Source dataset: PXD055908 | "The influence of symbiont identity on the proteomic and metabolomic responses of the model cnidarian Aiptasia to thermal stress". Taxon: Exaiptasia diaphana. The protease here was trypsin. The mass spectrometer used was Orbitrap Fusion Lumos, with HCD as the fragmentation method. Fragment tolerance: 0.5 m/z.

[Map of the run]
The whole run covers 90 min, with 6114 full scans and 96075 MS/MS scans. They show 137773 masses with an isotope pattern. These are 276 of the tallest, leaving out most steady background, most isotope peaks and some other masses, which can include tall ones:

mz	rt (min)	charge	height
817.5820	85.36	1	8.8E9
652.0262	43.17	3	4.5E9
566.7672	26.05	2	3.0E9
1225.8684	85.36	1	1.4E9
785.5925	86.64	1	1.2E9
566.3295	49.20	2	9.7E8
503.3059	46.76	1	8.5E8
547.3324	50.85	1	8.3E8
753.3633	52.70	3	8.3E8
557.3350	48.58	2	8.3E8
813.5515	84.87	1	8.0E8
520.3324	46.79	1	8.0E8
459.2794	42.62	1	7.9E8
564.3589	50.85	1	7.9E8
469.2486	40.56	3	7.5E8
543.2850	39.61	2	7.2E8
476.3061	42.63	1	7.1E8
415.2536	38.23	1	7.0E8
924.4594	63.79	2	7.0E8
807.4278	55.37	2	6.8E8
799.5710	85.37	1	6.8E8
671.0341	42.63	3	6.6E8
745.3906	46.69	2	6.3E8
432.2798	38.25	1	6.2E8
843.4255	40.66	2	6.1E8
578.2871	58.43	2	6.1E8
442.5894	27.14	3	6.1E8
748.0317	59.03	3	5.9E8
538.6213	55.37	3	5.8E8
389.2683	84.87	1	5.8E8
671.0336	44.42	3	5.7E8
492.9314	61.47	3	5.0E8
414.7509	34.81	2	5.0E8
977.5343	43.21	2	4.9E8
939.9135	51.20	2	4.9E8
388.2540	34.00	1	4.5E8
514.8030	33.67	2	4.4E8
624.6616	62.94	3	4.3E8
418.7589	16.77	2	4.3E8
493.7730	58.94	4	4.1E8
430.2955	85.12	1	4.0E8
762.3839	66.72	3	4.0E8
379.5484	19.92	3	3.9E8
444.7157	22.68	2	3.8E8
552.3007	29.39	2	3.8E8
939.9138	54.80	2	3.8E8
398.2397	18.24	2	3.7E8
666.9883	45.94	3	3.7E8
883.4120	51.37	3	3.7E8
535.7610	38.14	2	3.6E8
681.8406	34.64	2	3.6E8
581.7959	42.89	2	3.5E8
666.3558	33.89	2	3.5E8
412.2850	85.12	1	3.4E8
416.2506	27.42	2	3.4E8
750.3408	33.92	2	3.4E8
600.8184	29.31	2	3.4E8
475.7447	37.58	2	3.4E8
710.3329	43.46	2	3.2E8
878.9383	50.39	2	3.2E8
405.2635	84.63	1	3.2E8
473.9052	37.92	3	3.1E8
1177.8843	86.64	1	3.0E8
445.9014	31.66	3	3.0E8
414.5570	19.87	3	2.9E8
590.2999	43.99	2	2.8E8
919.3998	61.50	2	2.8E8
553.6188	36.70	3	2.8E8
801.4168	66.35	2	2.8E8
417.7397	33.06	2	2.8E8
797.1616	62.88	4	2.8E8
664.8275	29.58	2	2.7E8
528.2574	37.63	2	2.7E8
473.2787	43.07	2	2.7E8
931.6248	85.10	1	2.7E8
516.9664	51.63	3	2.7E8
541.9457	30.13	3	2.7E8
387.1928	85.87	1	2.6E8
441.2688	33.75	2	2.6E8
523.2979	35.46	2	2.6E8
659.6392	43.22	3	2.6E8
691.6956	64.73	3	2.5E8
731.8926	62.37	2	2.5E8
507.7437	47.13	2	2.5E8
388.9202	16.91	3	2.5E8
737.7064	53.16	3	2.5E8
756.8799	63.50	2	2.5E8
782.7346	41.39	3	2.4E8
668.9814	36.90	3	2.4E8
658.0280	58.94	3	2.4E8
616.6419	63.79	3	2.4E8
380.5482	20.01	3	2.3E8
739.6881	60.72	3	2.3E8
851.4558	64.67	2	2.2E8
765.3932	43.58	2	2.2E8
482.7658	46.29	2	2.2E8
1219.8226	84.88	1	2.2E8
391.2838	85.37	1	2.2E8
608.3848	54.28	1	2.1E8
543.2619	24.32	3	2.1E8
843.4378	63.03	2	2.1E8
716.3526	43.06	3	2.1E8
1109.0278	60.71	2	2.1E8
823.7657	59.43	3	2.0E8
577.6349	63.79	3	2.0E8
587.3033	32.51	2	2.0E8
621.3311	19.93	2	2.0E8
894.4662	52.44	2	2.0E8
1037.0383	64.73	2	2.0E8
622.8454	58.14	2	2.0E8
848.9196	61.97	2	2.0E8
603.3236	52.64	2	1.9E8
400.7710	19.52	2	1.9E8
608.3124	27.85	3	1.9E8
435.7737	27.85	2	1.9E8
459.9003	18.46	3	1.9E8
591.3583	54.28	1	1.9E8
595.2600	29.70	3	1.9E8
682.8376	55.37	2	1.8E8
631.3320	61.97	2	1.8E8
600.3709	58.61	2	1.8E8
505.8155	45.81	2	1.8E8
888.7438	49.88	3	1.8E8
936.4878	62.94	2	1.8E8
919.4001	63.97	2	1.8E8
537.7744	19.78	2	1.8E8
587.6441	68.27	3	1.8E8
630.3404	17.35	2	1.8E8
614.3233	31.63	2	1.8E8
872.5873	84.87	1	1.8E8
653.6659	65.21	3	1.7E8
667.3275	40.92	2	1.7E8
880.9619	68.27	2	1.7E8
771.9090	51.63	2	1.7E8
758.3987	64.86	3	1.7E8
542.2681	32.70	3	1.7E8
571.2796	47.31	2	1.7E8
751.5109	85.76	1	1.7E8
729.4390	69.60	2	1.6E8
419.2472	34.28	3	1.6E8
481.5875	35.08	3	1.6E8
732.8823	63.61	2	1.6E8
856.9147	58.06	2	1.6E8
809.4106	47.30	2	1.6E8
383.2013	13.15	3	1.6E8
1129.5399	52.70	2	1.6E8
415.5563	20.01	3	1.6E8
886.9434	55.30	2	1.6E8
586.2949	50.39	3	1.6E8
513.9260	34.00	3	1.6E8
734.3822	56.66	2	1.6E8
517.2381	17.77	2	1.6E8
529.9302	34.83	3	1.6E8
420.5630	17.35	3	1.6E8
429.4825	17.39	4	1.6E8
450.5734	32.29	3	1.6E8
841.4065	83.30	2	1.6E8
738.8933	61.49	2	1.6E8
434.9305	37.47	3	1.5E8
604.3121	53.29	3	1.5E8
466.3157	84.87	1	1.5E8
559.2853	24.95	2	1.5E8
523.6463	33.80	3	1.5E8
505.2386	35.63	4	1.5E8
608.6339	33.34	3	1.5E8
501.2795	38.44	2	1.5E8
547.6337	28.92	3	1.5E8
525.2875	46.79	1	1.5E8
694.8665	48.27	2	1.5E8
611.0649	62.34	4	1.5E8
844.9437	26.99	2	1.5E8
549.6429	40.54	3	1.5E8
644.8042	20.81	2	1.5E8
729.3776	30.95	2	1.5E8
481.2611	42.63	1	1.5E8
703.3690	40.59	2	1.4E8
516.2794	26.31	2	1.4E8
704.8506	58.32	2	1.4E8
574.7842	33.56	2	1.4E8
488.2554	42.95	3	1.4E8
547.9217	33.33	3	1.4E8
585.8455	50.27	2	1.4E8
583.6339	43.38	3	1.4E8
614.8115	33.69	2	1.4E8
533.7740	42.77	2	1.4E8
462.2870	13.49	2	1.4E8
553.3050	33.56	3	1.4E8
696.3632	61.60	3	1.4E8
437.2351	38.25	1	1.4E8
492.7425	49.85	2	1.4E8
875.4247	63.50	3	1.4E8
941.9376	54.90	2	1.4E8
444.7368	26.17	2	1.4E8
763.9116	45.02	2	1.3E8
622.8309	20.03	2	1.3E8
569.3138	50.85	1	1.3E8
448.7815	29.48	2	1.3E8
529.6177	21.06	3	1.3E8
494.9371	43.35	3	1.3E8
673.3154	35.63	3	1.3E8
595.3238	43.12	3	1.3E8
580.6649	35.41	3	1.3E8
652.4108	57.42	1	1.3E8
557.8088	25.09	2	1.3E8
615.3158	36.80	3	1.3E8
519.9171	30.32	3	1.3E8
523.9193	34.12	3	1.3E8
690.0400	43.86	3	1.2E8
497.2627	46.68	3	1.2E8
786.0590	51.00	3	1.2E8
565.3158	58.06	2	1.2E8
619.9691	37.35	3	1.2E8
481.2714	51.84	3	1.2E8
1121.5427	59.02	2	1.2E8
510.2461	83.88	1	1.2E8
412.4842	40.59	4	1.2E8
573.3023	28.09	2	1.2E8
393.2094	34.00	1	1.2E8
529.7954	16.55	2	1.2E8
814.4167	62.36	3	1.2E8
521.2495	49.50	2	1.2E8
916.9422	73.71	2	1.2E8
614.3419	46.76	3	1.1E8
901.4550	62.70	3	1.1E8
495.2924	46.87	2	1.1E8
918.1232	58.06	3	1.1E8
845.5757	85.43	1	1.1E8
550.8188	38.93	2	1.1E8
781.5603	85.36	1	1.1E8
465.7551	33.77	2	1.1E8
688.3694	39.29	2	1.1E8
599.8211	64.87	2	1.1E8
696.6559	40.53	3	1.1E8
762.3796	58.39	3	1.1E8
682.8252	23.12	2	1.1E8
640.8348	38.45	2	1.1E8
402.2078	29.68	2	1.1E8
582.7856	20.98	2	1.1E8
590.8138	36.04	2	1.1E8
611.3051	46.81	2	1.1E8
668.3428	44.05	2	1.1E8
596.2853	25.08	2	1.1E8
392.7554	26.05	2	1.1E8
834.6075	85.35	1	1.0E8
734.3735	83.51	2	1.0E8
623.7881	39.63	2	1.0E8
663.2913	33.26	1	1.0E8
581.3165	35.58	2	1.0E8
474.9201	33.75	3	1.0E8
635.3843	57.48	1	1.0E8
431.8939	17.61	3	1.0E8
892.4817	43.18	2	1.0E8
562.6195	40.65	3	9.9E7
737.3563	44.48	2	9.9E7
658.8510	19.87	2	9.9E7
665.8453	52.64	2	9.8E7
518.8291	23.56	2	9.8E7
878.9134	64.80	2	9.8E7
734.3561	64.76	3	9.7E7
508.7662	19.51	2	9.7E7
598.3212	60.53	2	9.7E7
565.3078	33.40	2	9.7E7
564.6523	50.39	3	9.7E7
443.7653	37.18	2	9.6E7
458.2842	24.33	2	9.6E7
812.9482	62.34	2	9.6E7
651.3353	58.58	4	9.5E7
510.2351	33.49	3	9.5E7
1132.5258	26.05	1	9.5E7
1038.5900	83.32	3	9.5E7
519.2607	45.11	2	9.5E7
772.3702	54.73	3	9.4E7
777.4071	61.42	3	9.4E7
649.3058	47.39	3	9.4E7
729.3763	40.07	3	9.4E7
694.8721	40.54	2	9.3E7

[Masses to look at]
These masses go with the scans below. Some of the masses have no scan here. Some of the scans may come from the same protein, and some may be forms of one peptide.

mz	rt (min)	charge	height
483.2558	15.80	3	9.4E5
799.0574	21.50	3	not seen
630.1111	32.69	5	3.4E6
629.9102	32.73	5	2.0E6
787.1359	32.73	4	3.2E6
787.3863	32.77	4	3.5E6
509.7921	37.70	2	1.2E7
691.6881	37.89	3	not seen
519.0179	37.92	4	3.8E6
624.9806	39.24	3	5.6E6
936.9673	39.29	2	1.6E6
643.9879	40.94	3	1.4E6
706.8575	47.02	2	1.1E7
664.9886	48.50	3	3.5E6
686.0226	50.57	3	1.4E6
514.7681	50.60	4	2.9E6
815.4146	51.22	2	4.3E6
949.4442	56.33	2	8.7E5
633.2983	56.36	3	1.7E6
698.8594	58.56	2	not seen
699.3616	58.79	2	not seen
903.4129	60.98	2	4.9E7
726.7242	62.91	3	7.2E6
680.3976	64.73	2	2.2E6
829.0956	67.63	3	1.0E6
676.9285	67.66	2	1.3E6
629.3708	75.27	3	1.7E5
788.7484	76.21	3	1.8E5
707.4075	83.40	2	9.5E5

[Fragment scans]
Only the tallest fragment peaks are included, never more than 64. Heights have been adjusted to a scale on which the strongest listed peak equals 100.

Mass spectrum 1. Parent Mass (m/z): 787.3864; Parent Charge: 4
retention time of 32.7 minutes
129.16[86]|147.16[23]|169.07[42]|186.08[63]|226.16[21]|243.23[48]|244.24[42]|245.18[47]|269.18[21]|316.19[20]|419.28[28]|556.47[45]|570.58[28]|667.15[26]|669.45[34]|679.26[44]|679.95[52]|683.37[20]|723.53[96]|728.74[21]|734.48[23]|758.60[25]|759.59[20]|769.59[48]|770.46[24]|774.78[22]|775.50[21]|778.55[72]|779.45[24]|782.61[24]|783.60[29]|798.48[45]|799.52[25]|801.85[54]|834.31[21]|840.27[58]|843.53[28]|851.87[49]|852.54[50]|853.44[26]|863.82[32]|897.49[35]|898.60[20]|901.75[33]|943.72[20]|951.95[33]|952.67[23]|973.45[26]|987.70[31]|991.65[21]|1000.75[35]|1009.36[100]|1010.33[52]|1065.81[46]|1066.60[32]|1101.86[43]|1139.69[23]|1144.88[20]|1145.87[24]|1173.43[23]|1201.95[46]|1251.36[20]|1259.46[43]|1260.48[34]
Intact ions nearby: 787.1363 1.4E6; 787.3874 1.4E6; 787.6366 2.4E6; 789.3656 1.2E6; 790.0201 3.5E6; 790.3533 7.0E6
Ranked matches: {"GQGADEADGGSAINTVHQNAINKVEIHTGNK isolated at M+1": 0.95}
Assigned peaks:
- 129.16: y1-H2O
- 147.16: y1
- 186.08: b2
- 226.16: b3-NH3
- 243.23: b3 or y2-H2O
- 419.28: y4
- 556.47: y5
- 570.58: y10(2+)
- 669.45: y6
- 734.48: y20(3+)
- 783.60: y14(2+) or b24(3+)
- 798.48: y7
- 799.52: y7+i
- 801.85: y23(3+)
- 851.87: y15(2+)
- 863.82: y25(3+)
- 897.49: y8
- 898.60: y8+i
- 901.75: y16(2+)
- 951.95: y17(2+)
- 987.70: y29(3+)
- 1009.36: y18(2+)
- 1065.81: y19(2+)
- 1139.69: y10
- 1144.88: y21(2+)
- 1173.43: y22(2+)
- 1201.95: y23(2+)
- 1259.46: y24(2+)

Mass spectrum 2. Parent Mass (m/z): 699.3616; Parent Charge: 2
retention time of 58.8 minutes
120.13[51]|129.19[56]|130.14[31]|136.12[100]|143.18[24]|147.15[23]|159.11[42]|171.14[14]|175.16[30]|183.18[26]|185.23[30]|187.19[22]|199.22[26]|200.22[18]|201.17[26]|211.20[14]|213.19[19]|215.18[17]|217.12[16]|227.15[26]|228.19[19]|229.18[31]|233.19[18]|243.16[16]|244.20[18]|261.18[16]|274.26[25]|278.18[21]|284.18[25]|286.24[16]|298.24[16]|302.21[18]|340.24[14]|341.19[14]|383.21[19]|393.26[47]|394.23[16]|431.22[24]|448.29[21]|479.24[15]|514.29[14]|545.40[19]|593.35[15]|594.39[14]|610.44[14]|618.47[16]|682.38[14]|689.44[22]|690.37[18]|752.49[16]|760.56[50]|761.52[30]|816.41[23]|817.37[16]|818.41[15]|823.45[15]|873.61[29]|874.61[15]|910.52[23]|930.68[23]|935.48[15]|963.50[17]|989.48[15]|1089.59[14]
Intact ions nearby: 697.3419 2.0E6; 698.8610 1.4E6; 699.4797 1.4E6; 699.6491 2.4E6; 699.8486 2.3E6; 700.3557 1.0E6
Ranked matches: {"YNDMIAAAVTSLK isolated at M+1": 0.99}
Assigned peaks:
- 129.19: y1-H2O
- 147.15: y1
- 243.16: y2-NH3
- 261.18: b2-NH3
- 278.18: b2
- 393.26: b3
- 394.23: b3+i
- 431.22: y4-NH3
- 448.29: y4
- 618.47: y6
- 689.44: y7
- 760.56: y8
- 761.52: y8+i
- 873.61: y9
- 874.61: y9+i

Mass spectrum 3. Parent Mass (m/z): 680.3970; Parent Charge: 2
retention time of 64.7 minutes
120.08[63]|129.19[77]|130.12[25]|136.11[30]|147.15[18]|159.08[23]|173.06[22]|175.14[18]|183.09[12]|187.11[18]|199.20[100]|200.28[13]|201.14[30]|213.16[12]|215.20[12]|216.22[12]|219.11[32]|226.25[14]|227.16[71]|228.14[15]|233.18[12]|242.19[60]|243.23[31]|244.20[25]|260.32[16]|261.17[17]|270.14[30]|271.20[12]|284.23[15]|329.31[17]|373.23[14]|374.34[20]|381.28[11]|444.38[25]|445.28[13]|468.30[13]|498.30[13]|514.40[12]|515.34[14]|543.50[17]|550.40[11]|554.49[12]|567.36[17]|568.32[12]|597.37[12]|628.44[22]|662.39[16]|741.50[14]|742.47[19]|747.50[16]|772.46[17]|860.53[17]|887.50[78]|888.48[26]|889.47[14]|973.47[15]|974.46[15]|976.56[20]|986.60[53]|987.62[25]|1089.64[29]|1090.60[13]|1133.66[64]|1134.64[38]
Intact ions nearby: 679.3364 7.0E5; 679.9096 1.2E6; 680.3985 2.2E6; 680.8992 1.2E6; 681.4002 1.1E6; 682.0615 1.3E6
Ranked matches: {"LLFVDNDVALLK": 0.99}
Assigned peaks:
- 120.08: imm(F)
- 129.19: y1-H2O
- 147.15: y1
- 199.20: a2
- 227.16: b2
- 242.19: y2-H2O
- 260.32: y2
- 373.23: y3
- 374.34: b3
- 444.38: y4
- 543.50: y5
- 567.36: y10(2+)
- 772.46: y7
- 887.50: y8
- 888.48: y8+i
- 986.60: y9
- 1133.66: y10
- 1134.64: y10+i

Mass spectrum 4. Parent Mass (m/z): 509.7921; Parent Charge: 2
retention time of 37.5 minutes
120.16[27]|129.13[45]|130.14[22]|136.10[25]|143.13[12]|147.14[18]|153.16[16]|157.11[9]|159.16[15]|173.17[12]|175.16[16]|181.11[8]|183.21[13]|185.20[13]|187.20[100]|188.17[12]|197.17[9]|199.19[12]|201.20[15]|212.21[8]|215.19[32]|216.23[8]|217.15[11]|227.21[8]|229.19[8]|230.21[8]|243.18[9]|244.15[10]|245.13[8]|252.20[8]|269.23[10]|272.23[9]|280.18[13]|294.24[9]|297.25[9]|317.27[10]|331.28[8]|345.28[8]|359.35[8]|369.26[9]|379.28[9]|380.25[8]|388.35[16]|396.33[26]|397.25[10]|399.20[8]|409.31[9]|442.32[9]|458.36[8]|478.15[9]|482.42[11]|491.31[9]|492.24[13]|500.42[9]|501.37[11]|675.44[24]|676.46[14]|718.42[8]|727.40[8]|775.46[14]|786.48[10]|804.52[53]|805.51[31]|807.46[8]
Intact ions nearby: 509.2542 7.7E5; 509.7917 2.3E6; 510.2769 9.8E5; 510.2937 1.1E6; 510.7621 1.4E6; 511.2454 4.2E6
Ranked matches: {"TLESSIAGLK": 0.99}
Assigned peaks:
- 129.13: y1-H2O
- 147.14: y1
- 187.20: a2
- 197.17: b2-H2O
- 215.19: b2
- 243.18: y2-NH3
- 317.27: y3
- 388.35: y4
- 501.37: y5
- 675.44: y7
- 676.46: y7+i
- 786.48: y8-H2O
- 804.52: y8
- 805.51: y8+i

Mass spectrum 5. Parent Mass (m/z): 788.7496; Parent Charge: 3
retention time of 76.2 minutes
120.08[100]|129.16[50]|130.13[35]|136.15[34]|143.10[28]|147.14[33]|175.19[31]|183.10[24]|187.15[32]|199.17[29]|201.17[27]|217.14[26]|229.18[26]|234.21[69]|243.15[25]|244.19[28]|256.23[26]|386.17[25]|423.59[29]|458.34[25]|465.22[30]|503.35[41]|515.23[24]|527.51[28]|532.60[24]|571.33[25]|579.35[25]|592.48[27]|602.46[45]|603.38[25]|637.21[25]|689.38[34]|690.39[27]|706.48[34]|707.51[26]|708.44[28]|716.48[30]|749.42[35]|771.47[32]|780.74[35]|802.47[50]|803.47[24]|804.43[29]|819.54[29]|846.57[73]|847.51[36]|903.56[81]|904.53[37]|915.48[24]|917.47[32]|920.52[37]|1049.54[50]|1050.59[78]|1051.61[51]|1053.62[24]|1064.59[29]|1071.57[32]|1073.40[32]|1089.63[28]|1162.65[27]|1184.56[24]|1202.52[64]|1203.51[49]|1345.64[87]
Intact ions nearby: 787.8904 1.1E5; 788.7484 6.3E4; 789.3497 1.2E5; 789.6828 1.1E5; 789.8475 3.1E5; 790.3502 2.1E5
Ranked matches: {"KSTNEEILSSLIETLQLC[+57.0215]ASK": 0.99}
Assigned peaks:
- 129.16: y1-H2O
- 147.14: y1
- 199.17: b2-NH3
- 217.14: y2-NH3
- 234.21: y2
- 458.34: b8(2+)
- 465.22: y4
- 689.38: b6
- 706.48: y6
- 716.48: y13-H2O(2+)
- 802.47: b7
- 803.47: b7+i
- 819.54: y7
- 915.48: b8
- 920.52: y8
- 1049.54: y9
- 1089.63: b10
- 1162.65: y10

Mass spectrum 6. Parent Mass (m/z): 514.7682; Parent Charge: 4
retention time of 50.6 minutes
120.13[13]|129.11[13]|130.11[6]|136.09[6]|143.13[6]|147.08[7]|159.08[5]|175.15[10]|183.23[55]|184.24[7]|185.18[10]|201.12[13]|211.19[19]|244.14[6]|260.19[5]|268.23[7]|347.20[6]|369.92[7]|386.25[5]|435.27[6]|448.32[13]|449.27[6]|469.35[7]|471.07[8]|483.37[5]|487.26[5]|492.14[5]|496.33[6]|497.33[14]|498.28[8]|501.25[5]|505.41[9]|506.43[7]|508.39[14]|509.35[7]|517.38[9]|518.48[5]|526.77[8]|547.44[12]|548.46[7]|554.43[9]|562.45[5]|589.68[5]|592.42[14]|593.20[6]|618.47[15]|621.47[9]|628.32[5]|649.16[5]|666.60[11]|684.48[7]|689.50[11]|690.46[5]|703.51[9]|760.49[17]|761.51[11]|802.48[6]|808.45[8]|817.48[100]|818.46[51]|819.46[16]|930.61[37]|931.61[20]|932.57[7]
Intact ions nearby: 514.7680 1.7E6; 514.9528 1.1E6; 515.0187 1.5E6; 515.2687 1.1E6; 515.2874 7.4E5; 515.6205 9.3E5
Ranked matches: {"APEHPKYNDMIAAAVTSLK": 0.99}
Assigned peaks:
- 129.11: y1-H2O
- 136.09: imm(Y)
- 147.08: y1
- 260.19: y2
- 347.20: y3
- 435.27: b4
- 448.32: y4
- 469.35: b8(2+)
- 526.77: b9(2+)
- 547.44: y5
- 592.42: b10(2+)
- 618.47: y6
- 684.48: b12(2+)
- 689.50: y7
- 690.46: y7+i
- 760.49: y8

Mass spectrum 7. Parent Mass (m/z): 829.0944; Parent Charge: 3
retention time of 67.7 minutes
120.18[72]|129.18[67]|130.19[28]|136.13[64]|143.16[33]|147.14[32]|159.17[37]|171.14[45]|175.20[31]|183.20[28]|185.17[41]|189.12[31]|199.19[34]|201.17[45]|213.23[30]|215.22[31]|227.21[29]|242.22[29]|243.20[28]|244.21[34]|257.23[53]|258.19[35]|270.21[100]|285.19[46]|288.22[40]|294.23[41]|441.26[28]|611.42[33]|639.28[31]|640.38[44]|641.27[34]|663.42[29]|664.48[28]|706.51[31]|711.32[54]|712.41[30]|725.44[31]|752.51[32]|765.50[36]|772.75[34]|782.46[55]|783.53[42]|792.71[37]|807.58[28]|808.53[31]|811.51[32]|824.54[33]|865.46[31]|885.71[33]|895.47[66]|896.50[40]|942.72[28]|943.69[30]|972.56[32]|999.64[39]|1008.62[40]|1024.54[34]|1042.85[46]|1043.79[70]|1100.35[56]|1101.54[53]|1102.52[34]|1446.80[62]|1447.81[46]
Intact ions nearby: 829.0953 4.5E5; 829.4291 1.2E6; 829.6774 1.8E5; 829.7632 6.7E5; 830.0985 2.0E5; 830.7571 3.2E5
Ranked matches: {"STVLSIDWHPNNLLLAAGSSDFK": 0.99}
Assigned peaks:
- 120.18: imm(F)
- 129.18: y1-H2O
- 147.14: y1
- 159.17: imm(W)
- 171.14: b2-H2O
- 189.12: b2
- 270.21: b3-H2O
- 288.22: b3
- 294.23: y2
- 640.38: y6
- 711.32: y7
- 712.41: y7+i
- 782.46: y8
- 792.71: y15(2+)
- 885.71: y16(2+)
- 895.47: y9
- 896.50: y9+i
- 942.72: y17(2+) or b18-H2O(2+)
- 999.64: y18(2+)
- 1008.62: y10
- 1446.80: y14
- 1447.81: y14+i

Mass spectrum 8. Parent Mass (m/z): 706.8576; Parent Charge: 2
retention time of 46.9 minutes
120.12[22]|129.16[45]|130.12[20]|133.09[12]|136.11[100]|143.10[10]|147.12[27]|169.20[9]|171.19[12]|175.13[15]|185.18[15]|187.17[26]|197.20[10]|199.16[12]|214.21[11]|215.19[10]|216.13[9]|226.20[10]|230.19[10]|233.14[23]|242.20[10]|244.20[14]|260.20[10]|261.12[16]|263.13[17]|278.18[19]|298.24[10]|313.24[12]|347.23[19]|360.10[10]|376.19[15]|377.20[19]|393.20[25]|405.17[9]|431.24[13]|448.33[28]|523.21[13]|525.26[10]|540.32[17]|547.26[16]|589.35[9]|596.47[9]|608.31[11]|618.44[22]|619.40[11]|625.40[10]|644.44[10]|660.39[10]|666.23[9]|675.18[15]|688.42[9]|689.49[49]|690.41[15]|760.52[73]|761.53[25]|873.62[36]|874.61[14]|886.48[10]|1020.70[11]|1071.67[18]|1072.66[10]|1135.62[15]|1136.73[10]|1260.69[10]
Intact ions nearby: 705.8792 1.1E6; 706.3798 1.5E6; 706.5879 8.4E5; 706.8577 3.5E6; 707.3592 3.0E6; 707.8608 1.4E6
Against scan 6, the neutral mass is about 643.34 Da lighter. Shared peaks include scan 6's y1, y3, y4, y5, y6, y7 and y8.
Ranked matches: {"YNDM[+15.9949]IAAAVTSLK": 0.99}
Assigned peaks:
- 129.16: y1-H2O
- 147.12: y1
- 242.20: y2-H2O
- 260.20: b2-H2O or y2
- 261.12: b2-NH3
- 278.18: b2
- 347.23: y3
- 376.19: b3-NH3
- 393.20: b3
- 448.33: y4
- 523.21: b4-NH3
- 540.32: b4
- 547.26: y5
- 618.44: y6
- 619.40: y6+i
- 625.40: y12(2+) or a5
- 689.49: y7
- 690.41: y7+i
- 760.52: y8
- 761.53: y8+i
- 873.62: y9
- 874.61: y9+i
- 1020.70: y10
- 1135.62: y11
- 1136.73: y11+i

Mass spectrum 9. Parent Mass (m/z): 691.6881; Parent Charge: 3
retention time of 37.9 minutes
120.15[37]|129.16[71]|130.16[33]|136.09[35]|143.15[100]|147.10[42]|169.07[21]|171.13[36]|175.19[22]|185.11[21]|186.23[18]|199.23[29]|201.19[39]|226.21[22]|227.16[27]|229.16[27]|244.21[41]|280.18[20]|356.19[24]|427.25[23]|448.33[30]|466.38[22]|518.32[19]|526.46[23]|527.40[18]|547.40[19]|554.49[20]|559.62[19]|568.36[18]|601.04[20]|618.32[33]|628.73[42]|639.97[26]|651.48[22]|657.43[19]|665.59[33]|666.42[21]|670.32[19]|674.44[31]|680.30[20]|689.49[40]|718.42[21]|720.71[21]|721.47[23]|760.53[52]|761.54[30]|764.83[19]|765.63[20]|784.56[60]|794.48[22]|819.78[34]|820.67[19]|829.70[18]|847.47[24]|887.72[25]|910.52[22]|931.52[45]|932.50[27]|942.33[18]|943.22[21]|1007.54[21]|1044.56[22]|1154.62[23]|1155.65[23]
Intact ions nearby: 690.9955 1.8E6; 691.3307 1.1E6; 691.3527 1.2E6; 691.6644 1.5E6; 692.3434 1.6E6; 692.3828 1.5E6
Ranked matches: {"APEHPKYNDM[+15.9949]IAAAVTSLK isolated at M+1": 0.98}
Assigned peaks:
- 129.16: y1-H2O
- 136.09: imm(Y)
- 147.10: y1
- 169.07: b2
- 280.18: b3-H2O
- 448.33: y4
- 547.40: y5
- 568.36: y11(2+)
- 618.32: y6
- 689.49: y7
- 760.53: y8
- 761.54: y8+i
- 819.78: y15(2+)

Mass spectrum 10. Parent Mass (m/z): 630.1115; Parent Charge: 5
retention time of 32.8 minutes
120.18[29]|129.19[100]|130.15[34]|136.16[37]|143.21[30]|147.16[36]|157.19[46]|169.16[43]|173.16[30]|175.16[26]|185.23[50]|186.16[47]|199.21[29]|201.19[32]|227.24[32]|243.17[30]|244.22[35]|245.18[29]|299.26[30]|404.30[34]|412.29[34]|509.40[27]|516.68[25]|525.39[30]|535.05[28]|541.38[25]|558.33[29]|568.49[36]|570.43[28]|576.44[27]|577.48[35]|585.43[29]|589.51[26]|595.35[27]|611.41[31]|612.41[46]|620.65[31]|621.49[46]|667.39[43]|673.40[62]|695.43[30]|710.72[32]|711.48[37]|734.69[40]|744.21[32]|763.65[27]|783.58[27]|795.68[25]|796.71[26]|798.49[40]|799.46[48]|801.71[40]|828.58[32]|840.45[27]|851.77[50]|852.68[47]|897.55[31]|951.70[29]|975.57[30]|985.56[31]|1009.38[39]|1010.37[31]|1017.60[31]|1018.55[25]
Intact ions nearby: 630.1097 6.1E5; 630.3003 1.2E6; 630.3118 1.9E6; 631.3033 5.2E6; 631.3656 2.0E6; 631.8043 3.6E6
Ranked matches: {"GQGADEADGGSAINTVHQNAINKVEIHTGNK isolated at M+1": 0.98}
Assigned peaks:
- 129.19: y1-H2O
- 147.16: y1
- 243.17: b3
- 541.38: b6-NH3
- 558.33: b6
- 568.49: y15(3+)
- 570.43: y10(2+)
- 734.69: y20(3+)
- 744.21: b8
- 763.65: y21(3+)
- 783.58: y14(2+) or b24(3+)
- 798.49: y7
- 801.71: y23(3+)
- 840.45: b10-H2O
- 897.55: y8
- 1009.38: y18(2+)

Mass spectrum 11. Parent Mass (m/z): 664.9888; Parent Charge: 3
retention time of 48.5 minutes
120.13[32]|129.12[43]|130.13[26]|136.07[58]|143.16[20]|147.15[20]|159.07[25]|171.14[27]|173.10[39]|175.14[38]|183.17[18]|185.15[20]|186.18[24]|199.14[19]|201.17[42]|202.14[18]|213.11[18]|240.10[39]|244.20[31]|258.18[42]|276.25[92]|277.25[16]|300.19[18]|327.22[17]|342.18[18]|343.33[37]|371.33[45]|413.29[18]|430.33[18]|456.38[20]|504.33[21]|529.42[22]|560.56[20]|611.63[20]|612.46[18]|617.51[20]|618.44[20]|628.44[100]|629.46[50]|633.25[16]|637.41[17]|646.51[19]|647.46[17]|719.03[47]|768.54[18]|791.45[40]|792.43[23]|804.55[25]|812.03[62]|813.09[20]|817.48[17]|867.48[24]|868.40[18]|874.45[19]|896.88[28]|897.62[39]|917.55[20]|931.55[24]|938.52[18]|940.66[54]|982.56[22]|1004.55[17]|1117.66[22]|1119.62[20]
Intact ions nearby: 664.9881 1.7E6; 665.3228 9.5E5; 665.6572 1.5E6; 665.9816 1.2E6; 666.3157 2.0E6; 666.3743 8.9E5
Ranked matches: {"LSGLSVSDDHDSYILDTR": 0.99}
Assigned peaks:
- 136.07: imm(Y)
- 173.10: a2
- 175.14: y1
- 183.17: b2-H2O
- 201.17: b2
- 258.18: b3
- 276.25: y2
- 371.33: b4
- 430.33: a5
- 504.33: y4
- 560.56: y9(2+)
- 617.51: y5
- 719.03: y12(2+)
- 768.54: y13(2+)
- 812.03: y14(2+)
- 867.48: y7
- 874.45: b9
- 896.88: y16(2+)
- 940.66: y17(2+)
- 982.56: y8
- 1119.62: y9

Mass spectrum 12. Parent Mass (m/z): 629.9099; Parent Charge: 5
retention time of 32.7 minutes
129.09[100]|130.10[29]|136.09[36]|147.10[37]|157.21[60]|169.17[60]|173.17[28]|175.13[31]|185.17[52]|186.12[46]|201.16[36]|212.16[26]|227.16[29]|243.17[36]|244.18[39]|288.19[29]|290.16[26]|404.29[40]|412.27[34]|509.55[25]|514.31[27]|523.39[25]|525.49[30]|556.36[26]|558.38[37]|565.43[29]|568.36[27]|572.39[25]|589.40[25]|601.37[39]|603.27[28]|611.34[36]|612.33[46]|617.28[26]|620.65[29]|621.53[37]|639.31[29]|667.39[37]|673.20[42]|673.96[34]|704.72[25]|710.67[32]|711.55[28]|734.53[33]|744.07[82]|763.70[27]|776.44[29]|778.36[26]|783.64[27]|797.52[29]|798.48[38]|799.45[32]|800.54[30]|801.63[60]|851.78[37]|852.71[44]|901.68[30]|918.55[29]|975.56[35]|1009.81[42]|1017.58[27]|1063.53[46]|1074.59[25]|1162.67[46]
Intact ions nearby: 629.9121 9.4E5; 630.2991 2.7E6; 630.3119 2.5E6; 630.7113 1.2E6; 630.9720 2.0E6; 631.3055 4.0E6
Ranked matches: {"GQGADEADGGSAINTVHQNAINKVEIHTGNK": 0.99}
Assigned peaks:
- 129.09: y1-H2O
- 147.10: y1
- 243.17: b3
- 556.36: y5
- 558.38: b6
- 565.43: b13(2+)
- 568.36: y15(3+)
- 611.34: b7-H2O
- 673.20: b15(2+) or y18(3+)
- 734.53: y20(3+)
- 763.70: y21(3+)
- 783.64: y14(2+) or b24(3+)
- 798.48: y7
- 901.68: y16(2+)

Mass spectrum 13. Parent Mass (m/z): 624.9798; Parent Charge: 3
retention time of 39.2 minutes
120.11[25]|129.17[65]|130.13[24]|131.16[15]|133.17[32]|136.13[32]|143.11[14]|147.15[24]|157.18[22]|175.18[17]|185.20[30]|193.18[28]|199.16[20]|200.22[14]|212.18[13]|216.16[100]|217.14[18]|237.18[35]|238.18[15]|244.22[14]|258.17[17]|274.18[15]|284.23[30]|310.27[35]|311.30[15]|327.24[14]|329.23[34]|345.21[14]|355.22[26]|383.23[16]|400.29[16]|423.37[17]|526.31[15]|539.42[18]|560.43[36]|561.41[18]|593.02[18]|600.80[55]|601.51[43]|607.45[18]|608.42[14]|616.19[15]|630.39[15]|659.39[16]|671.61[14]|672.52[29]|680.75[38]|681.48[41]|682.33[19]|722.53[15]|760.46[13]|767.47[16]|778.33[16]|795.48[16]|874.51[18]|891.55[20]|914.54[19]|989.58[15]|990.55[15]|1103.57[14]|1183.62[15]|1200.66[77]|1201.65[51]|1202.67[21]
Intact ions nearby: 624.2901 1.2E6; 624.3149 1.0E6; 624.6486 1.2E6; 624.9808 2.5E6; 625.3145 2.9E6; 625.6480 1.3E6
Ranked matches: {"TNLALC[+57.0215]PNDNTVHIYK": 0.99}
Assigned peaks:
- 129.17: y1-H2O
- 136.13: imm(Y)
- 147.15: y1
- 199.16: b2-NH3
- 212.18: y3(2+)
- 216.16: b2
- 310.27: y2
- 329.23: b3
- 383.23: b4-NH3
- 400.29: b4
- 423.37: y3
- 560.43: y4
- 600.80: y10(2+)
- 659.39: y5
- 680.75: y11(2+)
- 760.46: y6
- 874.51: y7
- 989.58: y8
- 1103.57: y9
- 1183.62: y10-NH3
- 1200.66: y10
- 1201.65: y10+i

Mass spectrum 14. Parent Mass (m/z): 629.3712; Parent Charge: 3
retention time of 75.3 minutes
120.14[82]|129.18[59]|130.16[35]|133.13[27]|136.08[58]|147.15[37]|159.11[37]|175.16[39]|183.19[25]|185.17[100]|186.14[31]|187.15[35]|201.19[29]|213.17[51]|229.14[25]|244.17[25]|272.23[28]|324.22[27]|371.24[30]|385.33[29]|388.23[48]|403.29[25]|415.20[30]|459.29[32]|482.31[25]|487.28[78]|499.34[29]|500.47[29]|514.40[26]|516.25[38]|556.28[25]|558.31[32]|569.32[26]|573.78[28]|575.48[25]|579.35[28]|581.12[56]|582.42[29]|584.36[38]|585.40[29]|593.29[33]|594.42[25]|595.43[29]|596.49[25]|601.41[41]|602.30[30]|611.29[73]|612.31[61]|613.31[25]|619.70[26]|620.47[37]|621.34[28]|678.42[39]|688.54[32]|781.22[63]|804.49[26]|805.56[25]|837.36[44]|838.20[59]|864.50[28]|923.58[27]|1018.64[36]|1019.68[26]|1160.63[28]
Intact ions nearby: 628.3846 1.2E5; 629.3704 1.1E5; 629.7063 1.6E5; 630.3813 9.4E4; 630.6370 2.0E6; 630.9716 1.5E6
Relative to scan 4, the neutral mass is about 867.52 Da heavier. The peaks in common include that scan's y1, y4 and y8.
Ranked matches: {"LVIWDIKTLESSIAGLK": 0.99}
Assigned peaks:
- 129.18: y1-H2O
- 147.15: y1
- 159.11: imm(W)
- 185.17: a2
- 213.17: b2
- 388.23: y4
- 459.29: y9(2+) or y13(3+)
- 573.78: y11(2+)
- 781.22: y14(2+)
- 804.49: y8
- 837.36: y15(2+)
- 1018.64: y10
- 1019.68: y10+i

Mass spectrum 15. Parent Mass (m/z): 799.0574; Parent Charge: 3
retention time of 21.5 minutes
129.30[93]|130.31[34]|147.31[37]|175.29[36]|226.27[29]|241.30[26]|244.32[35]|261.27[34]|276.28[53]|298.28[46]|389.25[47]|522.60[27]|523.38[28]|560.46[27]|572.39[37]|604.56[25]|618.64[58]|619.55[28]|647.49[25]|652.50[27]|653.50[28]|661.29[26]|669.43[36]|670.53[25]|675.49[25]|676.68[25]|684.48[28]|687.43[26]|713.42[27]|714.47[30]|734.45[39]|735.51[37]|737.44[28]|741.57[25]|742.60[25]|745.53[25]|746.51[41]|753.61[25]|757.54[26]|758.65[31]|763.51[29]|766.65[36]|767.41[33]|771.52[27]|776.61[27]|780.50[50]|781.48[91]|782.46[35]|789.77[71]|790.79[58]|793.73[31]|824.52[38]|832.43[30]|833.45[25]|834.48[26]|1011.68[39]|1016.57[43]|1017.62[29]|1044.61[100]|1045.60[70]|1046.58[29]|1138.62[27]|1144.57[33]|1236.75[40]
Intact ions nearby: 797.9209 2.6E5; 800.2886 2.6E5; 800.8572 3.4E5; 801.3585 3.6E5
Ranked matches: {"KGQGADEADGGSAINTVHQNAINK": 0.90}
Assigned peaks:
- 147.31: y1
- 261.27: y2
- 687.43: y6
- 753.61: y15-H2O(2+)
- 757.54: b8
- 824.52: y7
- 1011.68: b21(2+)
- 1138.62: y10
- 1144.57: b13

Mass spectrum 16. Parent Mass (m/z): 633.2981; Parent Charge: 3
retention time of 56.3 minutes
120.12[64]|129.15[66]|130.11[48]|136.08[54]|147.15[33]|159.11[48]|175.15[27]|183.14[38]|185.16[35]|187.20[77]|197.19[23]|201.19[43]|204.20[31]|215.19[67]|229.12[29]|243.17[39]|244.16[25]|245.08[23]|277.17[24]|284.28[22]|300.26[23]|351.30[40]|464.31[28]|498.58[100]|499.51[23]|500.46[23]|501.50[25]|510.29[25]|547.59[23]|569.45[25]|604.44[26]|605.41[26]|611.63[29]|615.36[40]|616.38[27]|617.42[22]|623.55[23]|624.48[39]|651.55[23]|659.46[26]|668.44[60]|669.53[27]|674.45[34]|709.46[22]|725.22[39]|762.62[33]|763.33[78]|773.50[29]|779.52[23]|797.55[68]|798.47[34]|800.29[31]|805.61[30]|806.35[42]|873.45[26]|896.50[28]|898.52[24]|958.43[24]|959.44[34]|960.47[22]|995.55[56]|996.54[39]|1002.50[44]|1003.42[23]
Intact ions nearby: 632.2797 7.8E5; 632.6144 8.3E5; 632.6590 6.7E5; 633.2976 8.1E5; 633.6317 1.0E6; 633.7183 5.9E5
Ranked matches: {"NKQEEEDEVEGFLFGK": 0.99}
Assigned peaks:
- 120.12: imm(F)
- 129.15: y1-H2O
- 147.15: y1
- 204.20: y2
- 215.19: a2
- 243.17: b2
- 351.30: y3
- 464.31: y4
- 668.44: y6
- 669.53: y6+i
- 779.52: y7-H2O
- 797.55: y7
- 798.47: y7+i
- 873.45: b7
- 896.50: y8
- 1002.50: b8
- 1003.42: b8+i

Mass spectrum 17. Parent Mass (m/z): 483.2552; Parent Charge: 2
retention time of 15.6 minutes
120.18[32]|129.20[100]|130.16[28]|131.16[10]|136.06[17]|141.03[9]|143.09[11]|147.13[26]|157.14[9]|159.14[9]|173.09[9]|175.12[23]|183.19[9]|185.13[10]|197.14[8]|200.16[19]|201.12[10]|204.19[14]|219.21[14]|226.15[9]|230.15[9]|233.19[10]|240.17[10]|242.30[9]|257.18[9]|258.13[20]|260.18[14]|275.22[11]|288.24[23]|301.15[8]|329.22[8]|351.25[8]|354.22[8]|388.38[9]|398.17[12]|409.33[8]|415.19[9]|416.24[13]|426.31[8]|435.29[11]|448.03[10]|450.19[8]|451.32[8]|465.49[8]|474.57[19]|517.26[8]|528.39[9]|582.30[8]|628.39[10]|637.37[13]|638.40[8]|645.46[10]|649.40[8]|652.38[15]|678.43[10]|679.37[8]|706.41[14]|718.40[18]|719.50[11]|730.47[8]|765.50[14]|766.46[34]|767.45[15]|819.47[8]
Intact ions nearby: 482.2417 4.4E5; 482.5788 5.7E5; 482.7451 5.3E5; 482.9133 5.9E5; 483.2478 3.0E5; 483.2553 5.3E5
Ranked matches: {"QATTEFIR": 0.70, "AKEFSDLR": 0.15}
Assigned peaks (top candidate):
- 120.18: imm(F)
- 157.14: y1-H2O
- 175.12: y1
- 183.19: b2-NH3
- 200.16: b2
- 288.24: y2
- 301.15: b3
- 435.29: y3
- 474.57: prec-H2O(2+)
- 678.43: b6
- 766.46: y6
- 767.45: y6+i
- 819.47: y7-H2O

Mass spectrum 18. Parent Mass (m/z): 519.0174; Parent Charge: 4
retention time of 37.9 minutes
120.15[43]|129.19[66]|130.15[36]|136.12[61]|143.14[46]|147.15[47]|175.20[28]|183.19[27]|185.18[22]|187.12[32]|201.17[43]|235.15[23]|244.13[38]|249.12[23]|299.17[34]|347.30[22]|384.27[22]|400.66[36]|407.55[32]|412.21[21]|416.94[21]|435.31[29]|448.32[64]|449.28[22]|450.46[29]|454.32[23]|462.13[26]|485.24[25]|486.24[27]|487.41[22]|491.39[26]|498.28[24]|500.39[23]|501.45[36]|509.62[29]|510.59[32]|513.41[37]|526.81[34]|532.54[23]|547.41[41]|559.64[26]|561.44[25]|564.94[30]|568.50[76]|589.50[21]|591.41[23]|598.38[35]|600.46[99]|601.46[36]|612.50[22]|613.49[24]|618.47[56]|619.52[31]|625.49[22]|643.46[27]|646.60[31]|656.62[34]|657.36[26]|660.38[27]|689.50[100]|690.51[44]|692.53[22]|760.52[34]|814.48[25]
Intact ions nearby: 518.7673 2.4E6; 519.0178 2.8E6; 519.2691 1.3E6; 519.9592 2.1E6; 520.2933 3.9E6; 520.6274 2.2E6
Ranked matches: {"APEHPKYNDM[+15.9949]IAAAVTSLK isolated at M+1": 0.99}
Assigned peaks:
- 129.19: y1-H2O
- 136.12: imm(Y)
- 147.15: y1
- 347.30: y3
- 412.21: b7(2+)
- 435.31: b4
- 448.32: y4
- 449.28: y4+i
- 509.62: b14(3+)
- 526.81: b9(2+)
- 547.41: y5
- 568.50: y11(2+)
- 591.41: b10-H2O(2+)
- 600.46: b10(2+)
- 618.47: y6
- 625.49: y12(2+)
- 660.38: b6
- 689.50: y7
- 690.51: y7+i
- 692.53: b12(2+)
- 760.52: y8

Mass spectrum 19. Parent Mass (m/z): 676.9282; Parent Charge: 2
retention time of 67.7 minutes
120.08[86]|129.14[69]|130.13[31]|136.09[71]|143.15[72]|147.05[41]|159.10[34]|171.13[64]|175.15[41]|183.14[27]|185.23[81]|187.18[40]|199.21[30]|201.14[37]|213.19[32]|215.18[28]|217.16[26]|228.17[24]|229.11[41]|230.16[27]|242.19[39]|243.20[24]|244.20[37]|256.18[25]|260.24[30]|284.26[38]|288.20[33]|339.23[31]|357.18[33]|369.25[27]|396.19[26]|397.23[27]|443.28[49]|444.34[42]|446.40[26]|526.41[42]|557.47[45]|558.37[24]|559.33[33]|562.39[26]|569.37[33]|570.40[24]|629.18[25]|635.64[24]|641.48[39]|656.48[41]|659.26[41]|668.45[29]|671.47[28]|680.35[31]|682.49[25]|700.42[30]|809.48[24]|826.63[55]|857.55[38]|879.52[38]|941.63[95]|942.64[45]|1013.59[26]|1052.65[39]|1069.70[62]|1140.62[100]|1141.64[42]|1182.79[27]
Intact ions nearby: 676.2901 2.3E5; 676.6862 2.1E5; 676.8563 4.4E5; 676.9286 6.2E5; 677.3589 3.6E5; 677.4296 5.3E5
Ranked matches: {"AVIQDGLVLAILK": 0.99}
Assigned peaks:
- 129.14: y1-H2O
- 143.15: a2
- 147.05: y1
- 171.13: b2
- 242.19: y2-H2O
- 256.18: a3
- 260.24: y2
- 284.26: b3
- 444.34: y4
- 557.47: y5
- 641.48: y12(2+)
- 656.48: y6
- 809.48: y8-NH3
- 826.63: y8
- 941.63: y9
- 942.64: y9+i
- 1069.70: y10
- 1182.79: y11

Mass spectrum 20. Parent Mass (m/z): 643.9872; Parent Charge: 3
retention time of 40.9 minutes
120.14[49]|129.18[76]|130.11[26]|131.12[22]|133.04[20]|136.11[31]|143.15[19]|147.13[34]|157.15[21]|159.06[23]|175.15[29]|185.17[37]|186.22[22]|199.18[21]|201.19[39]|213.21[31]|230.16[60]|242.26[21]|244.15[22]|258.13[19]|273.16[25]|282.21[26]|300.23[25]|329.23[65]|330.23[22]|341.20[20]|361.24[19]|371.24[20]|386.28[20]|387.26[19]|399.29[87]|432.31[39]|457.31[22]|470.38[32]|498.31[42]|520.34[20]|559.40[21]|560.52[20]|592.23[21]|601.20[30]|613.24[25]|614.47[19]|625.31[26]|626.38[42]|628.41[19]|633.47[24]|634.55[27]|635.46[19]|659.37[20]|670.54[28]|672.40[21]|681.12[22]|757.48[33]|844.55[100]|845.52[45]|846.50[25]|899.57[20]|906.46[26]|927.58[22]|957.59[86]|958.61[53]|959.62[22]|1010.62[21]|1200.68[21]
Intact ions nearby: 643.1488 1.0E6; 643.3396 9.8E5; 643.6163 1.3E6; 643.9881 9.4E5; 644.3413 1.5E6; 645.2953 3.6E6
Compared with scan 13, the neutral mass is about 57.02 Da heavier. Shared peaks include scan 13's y1, y5, y10, y10(2+) and y11(2+). Shifted by that mass: scan 13's b2 to 273.16, b3 to 386.28, b4 to 457.31.
Ranked matches: {"[+57.0215]-TNLALC[+57.0215]PNDNTVHIYK": 0.85}
Assigned peaks:
- 129.18: y1-H2O
- 136.11: imm(Y)
- 147.13: y1
- 159.06: b1
- 273.16: b2
- 386.28: b3
- 457.31: b4
- 601.20: y10(2+)
- 659.37: y5
- 681.12: y11(2+)
- 1200.68: y10

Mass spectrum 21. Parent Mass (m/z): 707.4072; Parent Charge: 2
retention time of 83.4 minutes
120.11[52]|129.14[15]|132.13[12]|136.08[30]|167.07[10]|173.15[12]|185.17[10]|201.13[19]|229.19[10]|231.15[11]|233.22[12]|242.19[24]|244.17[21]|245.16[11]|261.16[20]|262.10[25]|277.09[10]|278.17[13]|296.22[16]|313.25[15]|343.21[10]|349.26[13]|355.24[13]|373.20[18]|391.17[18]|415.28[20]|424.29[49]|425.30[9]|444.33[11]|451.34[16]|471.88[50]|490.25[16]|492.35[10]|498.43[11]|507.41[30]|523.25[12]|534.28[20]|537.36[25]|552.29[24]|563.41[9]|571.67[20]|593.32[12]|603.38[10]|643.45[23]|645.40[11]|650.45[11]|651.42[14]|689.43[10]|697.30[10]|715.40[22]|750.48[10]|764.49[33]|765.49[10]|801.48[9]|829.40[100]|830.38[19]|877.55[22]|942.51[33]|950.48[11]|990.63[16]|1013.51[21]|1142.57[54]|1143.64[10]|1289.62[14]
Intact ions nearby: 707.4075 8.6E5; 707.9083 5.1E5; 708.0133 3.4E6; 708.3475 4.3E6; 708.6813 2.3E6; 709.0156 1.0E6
Ranked matches: {"[-17.0265]-QALQLILQVYNK": 0.99}
Assigned peaks:
- 129.14: y1-H2O
- 136.08: imm(Y)
- 244.17: y2-NH3
- 261.16: y2
- 278.17: b3-H2O
- 296.22: b3
- 424.29: y3 or b4
- 523.25: y4
- 537.36: b5
- 650.45: b6
- 651.42: y5
- 764.49: y6
- 765.49: y6+i
- 877.55: y7
- 990.63: y8 or b9

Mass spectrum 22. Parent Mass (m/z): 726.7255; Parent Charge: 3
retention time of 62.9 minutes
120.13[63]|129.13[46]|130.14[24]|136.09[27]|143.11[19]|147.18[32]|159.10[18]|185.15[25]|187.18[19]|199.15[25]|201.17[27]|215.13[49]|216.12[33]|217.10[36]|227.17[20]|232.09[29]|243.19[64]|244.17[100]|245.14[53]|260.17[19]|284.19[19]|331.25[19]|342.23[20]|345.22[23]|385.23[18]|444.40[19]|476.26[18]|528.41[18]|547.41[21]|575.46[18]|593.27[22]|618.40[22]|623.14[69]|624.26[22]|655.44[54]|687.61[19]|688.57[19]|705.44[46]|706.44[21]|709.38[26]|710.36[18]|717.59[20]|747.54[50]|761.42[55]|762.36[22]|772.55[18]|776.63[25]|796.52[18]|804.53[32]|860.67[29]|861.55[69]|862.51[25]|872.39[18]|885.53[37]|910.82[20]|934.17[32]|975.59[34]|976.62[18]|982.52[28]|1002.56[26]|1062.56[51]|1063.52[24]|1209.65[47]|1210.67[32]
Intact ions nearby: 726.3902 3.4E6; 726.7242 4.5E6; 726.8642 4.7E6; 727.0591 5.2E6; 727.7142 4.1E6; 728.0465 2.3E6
Ranked matches: {"DEISTLDKLSTLGVSGETLAK isolated at M+1": 0.90}
Assigned peaks:
- 129.13: y1-H2O
- 147.18: y1
- 201.17: y2-NH3
- 217.10: a2
- 227.17: b2-H2O
- 331.25: y3
- 618.40: y6
- 687.61: b13(2+)
- 705.44: y7
- 706.44: y7+i
- 804.53: y8
- 861.55: y9
- 862.51: y9+i
- 910.82: y18(2+)

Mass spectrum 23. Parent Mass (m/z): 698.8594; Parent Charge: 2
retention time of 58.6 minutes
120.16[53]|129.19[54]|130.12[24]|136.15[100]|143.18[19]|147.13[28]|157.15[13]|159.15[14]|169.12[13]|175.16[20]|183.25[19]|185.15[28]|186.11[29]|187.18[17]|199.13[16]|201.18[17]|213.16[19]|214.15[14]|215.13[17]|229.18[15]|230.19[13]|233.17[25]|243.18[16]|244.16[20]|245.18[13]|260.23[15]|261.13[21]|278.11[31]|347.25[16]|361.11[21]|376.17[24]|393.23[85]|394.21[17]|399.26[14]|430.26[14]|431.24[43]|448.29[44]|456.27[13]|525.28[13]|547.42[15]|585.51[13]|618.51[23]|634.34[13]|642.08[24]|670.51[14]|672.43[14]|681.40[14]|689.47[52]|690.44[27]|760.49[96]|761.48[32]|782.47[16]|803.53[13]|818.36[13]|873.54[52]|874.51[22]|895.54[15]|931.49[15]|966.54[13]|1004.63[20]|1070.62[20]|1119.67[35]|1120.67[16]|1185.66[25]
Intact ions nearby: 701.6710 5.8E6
Against scan 8, this peptide measures about 16.00 Da lighter. Recurring here: that scan's y1, y3, y4, y5, y6, y7, y8 and y9. Shifted by that mass: scan 8's y10 to 1004.63, y11 to 1119.67.
Ranked matches: {"YNDMIAAAVTSLK": 0.99}
Assigned peaks:
- 129.19: y1-H2O
- 147.13: y1
- 243.18: y2-NH3
- 260.23: y2
- 261.13: b2-NH3
- 278.11: b2
- 347.25: y3
- 376.17: b3-NH3
- 393.23: b3
- 394.21: b3+i
- 430.26: y4-H2O
- 431.24: y4-NH3
- 448.29: y4
- 547.42: y5
- 618.51: y6
- 672.43: y7-NH3
- 689.47: y7
- 690.44: y7+i
- 760.49: y8
- 761.48: y8+i
- 873.54: y9
- 874.51: y9+i
- 931.49: b9-H2O
- 1004.63: y10
- 1119.67: y11
- 1120.67: y11+i

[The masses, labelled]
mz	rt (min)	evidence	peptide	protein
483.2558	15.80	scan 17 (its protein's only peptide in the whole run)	QATTEFIR (uncertain)	HTH tetR-type domain-containing protein (A0A913XTF9), if the peptide is right (rests on one peptide)
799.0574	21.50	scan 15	KGQGADEADGGSAINTVHQNAINK	Actin-related protein 2/3 complex subunit (A0A913XYL2)
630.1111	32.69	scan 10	GQGADEADGGSAINTVHQNAINKVEIHTGNK isolated at M+1	Actin-related protein 2/3 complex subunit (A0A913XYL2)
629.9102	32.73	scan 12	GQGADEADGGSAINTVHQNAINKVEIHTGNK	Actin-related protein 2/3 complex subunit (A0A913XYL2)
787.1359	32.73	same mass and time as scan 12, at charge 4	GQGADEADGGSAINTVHQNAINKVEIHTGNK	Actin-related protein 2/3 complex subunit (A0A913XYL2)
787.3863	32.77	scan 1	GQGADEADGGSAINTVHQNAINKVEIHTGNK isolated at M+1	Actin-related protein 2/3 complex subunit (A0A913XYL2)
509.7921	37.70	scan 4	TLESSIAGLK	Actin-related protein 2/3 complex subunit (A0A913XYL2)
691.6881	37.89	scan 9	APEHPKYNDM[+15.9949]IAAAVTSLK isolated at M+1	H15 domain-containing protein (A0A913XM95)
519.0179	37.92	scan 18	APEHPKYNDM[+15.9949]IAAAVTSLK isolated at M+1	H15 domain-containing protein (A0A913XM95)
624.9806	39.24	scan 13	TNLALC[+57.0215]PNDNTVHIYK	Actin-related protein 2/3 complex subunit (A0A913XYL2)
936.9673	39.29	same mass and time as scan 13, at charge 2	TNLALC[+57.0215]PNDNTVHIYK	Actin-related protein 2/3 complex subunit (A0A913XYL2)
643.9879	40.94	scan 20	[+57.0215]-TNLALC[+57.0215]PNDNTVHIYK	Actin-related protein 2/3 complex subunit (A0A913XYL2)
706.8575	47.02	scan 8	YNDM[+15.9949]IAAAVTSLK	H15 domain-containing protein (A0A913XM95)
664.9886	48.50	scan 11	LSGLSVSDDHDSYILDTR	UDP-glucose:glycoprotein glucosyltransferase (A0A913YPI3)
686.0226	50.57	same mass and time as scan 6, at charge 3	APEHPKYNDMIAAAVTSLK	H15 domain-containing protein (A0A913XM95)
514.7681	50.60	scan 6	APEHPKYNDMIAAAVTSLK	H15 domain-containing protein (A0A913XM95)
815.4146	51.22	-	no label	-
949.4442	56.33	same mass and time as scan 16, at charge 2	NKQEEEDEVEGFLFGK	UDP-glucose:glycoprotein glucosyltransferase (A0A913YPI3)
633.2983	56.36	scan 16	NKQEEEDEVEGFLFGK	UDP-glucose:glycoprotein glucosyltransferase (A0A913YPI3)
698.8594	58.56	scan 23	YNDMIAAAVTSLK	H15 domain-containing protein (A0A913XM95)
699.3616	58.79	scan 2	YNDMIAAAVTSLK isolated at M+1	H15 domain-containing protein (A0A913XM95)
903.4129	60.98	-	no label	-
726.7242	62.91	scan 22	DEISTLDKLSTLGVSGETLAK isolated at M+1	UDP-glucose:glycoprotein glucosyltransferase (A0A913YPI3)
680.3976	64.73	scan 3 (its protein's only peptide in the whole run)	LLFVDNDVALLK	Peptidase S1 domain-containing protein (A0A913XKS4) (rests on one peptide)
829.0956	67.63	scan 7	STVLSIDWHPNNLLLAAGSSDFK	Actin-related protein 2/3 complex subunit (A0A913XYL2)
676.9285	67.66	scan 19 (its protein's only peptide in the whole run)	AVIQDGLVLAILK	Uncharacterized protein (A0A913XC38) (rests on one peptide)
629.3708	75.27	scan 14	LVIWDIKTLESSIAGLK	Actin-related protein 2/3 complex subunit (A0A913XYL2)
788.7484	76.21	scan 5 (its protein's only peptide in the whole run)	KSTNEEILSSLIETLQLC[+57.0215]ASK	Cyclin-D1-binding protein 1-like (A0A913XPV7) (rests on one peptide)
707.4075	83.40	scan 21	[-17.0265]-QALQLILQVYNK	UDP-glucose:glycoprotein glucosyltransferase (A0A913YPI3)

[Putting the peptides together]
- Scans 1, 4, 7, 10, 12, 13, 14, 15 and 20: 6 peptides of Actin-related protein 2/3 complex subunit (A0A913XYL2). These scans cover residues 24-39, 146-168, 313-344 and 359-375 of its 377 residues.
- Scans 2, 6, 8, 9, 18 and 23: 2 peptides of H15 domain-containing protein (A0A913XM95). These scans cover residues 14-32 of its 184 residues.
- Scans 11, 16, 21 and 22: 4 peptides of UDP-glucose:glycoprotein glucosyltransferase (A0A913YPI3). These scans cover residues 264-279, 405-443 and 556-567 of its 1550 residues.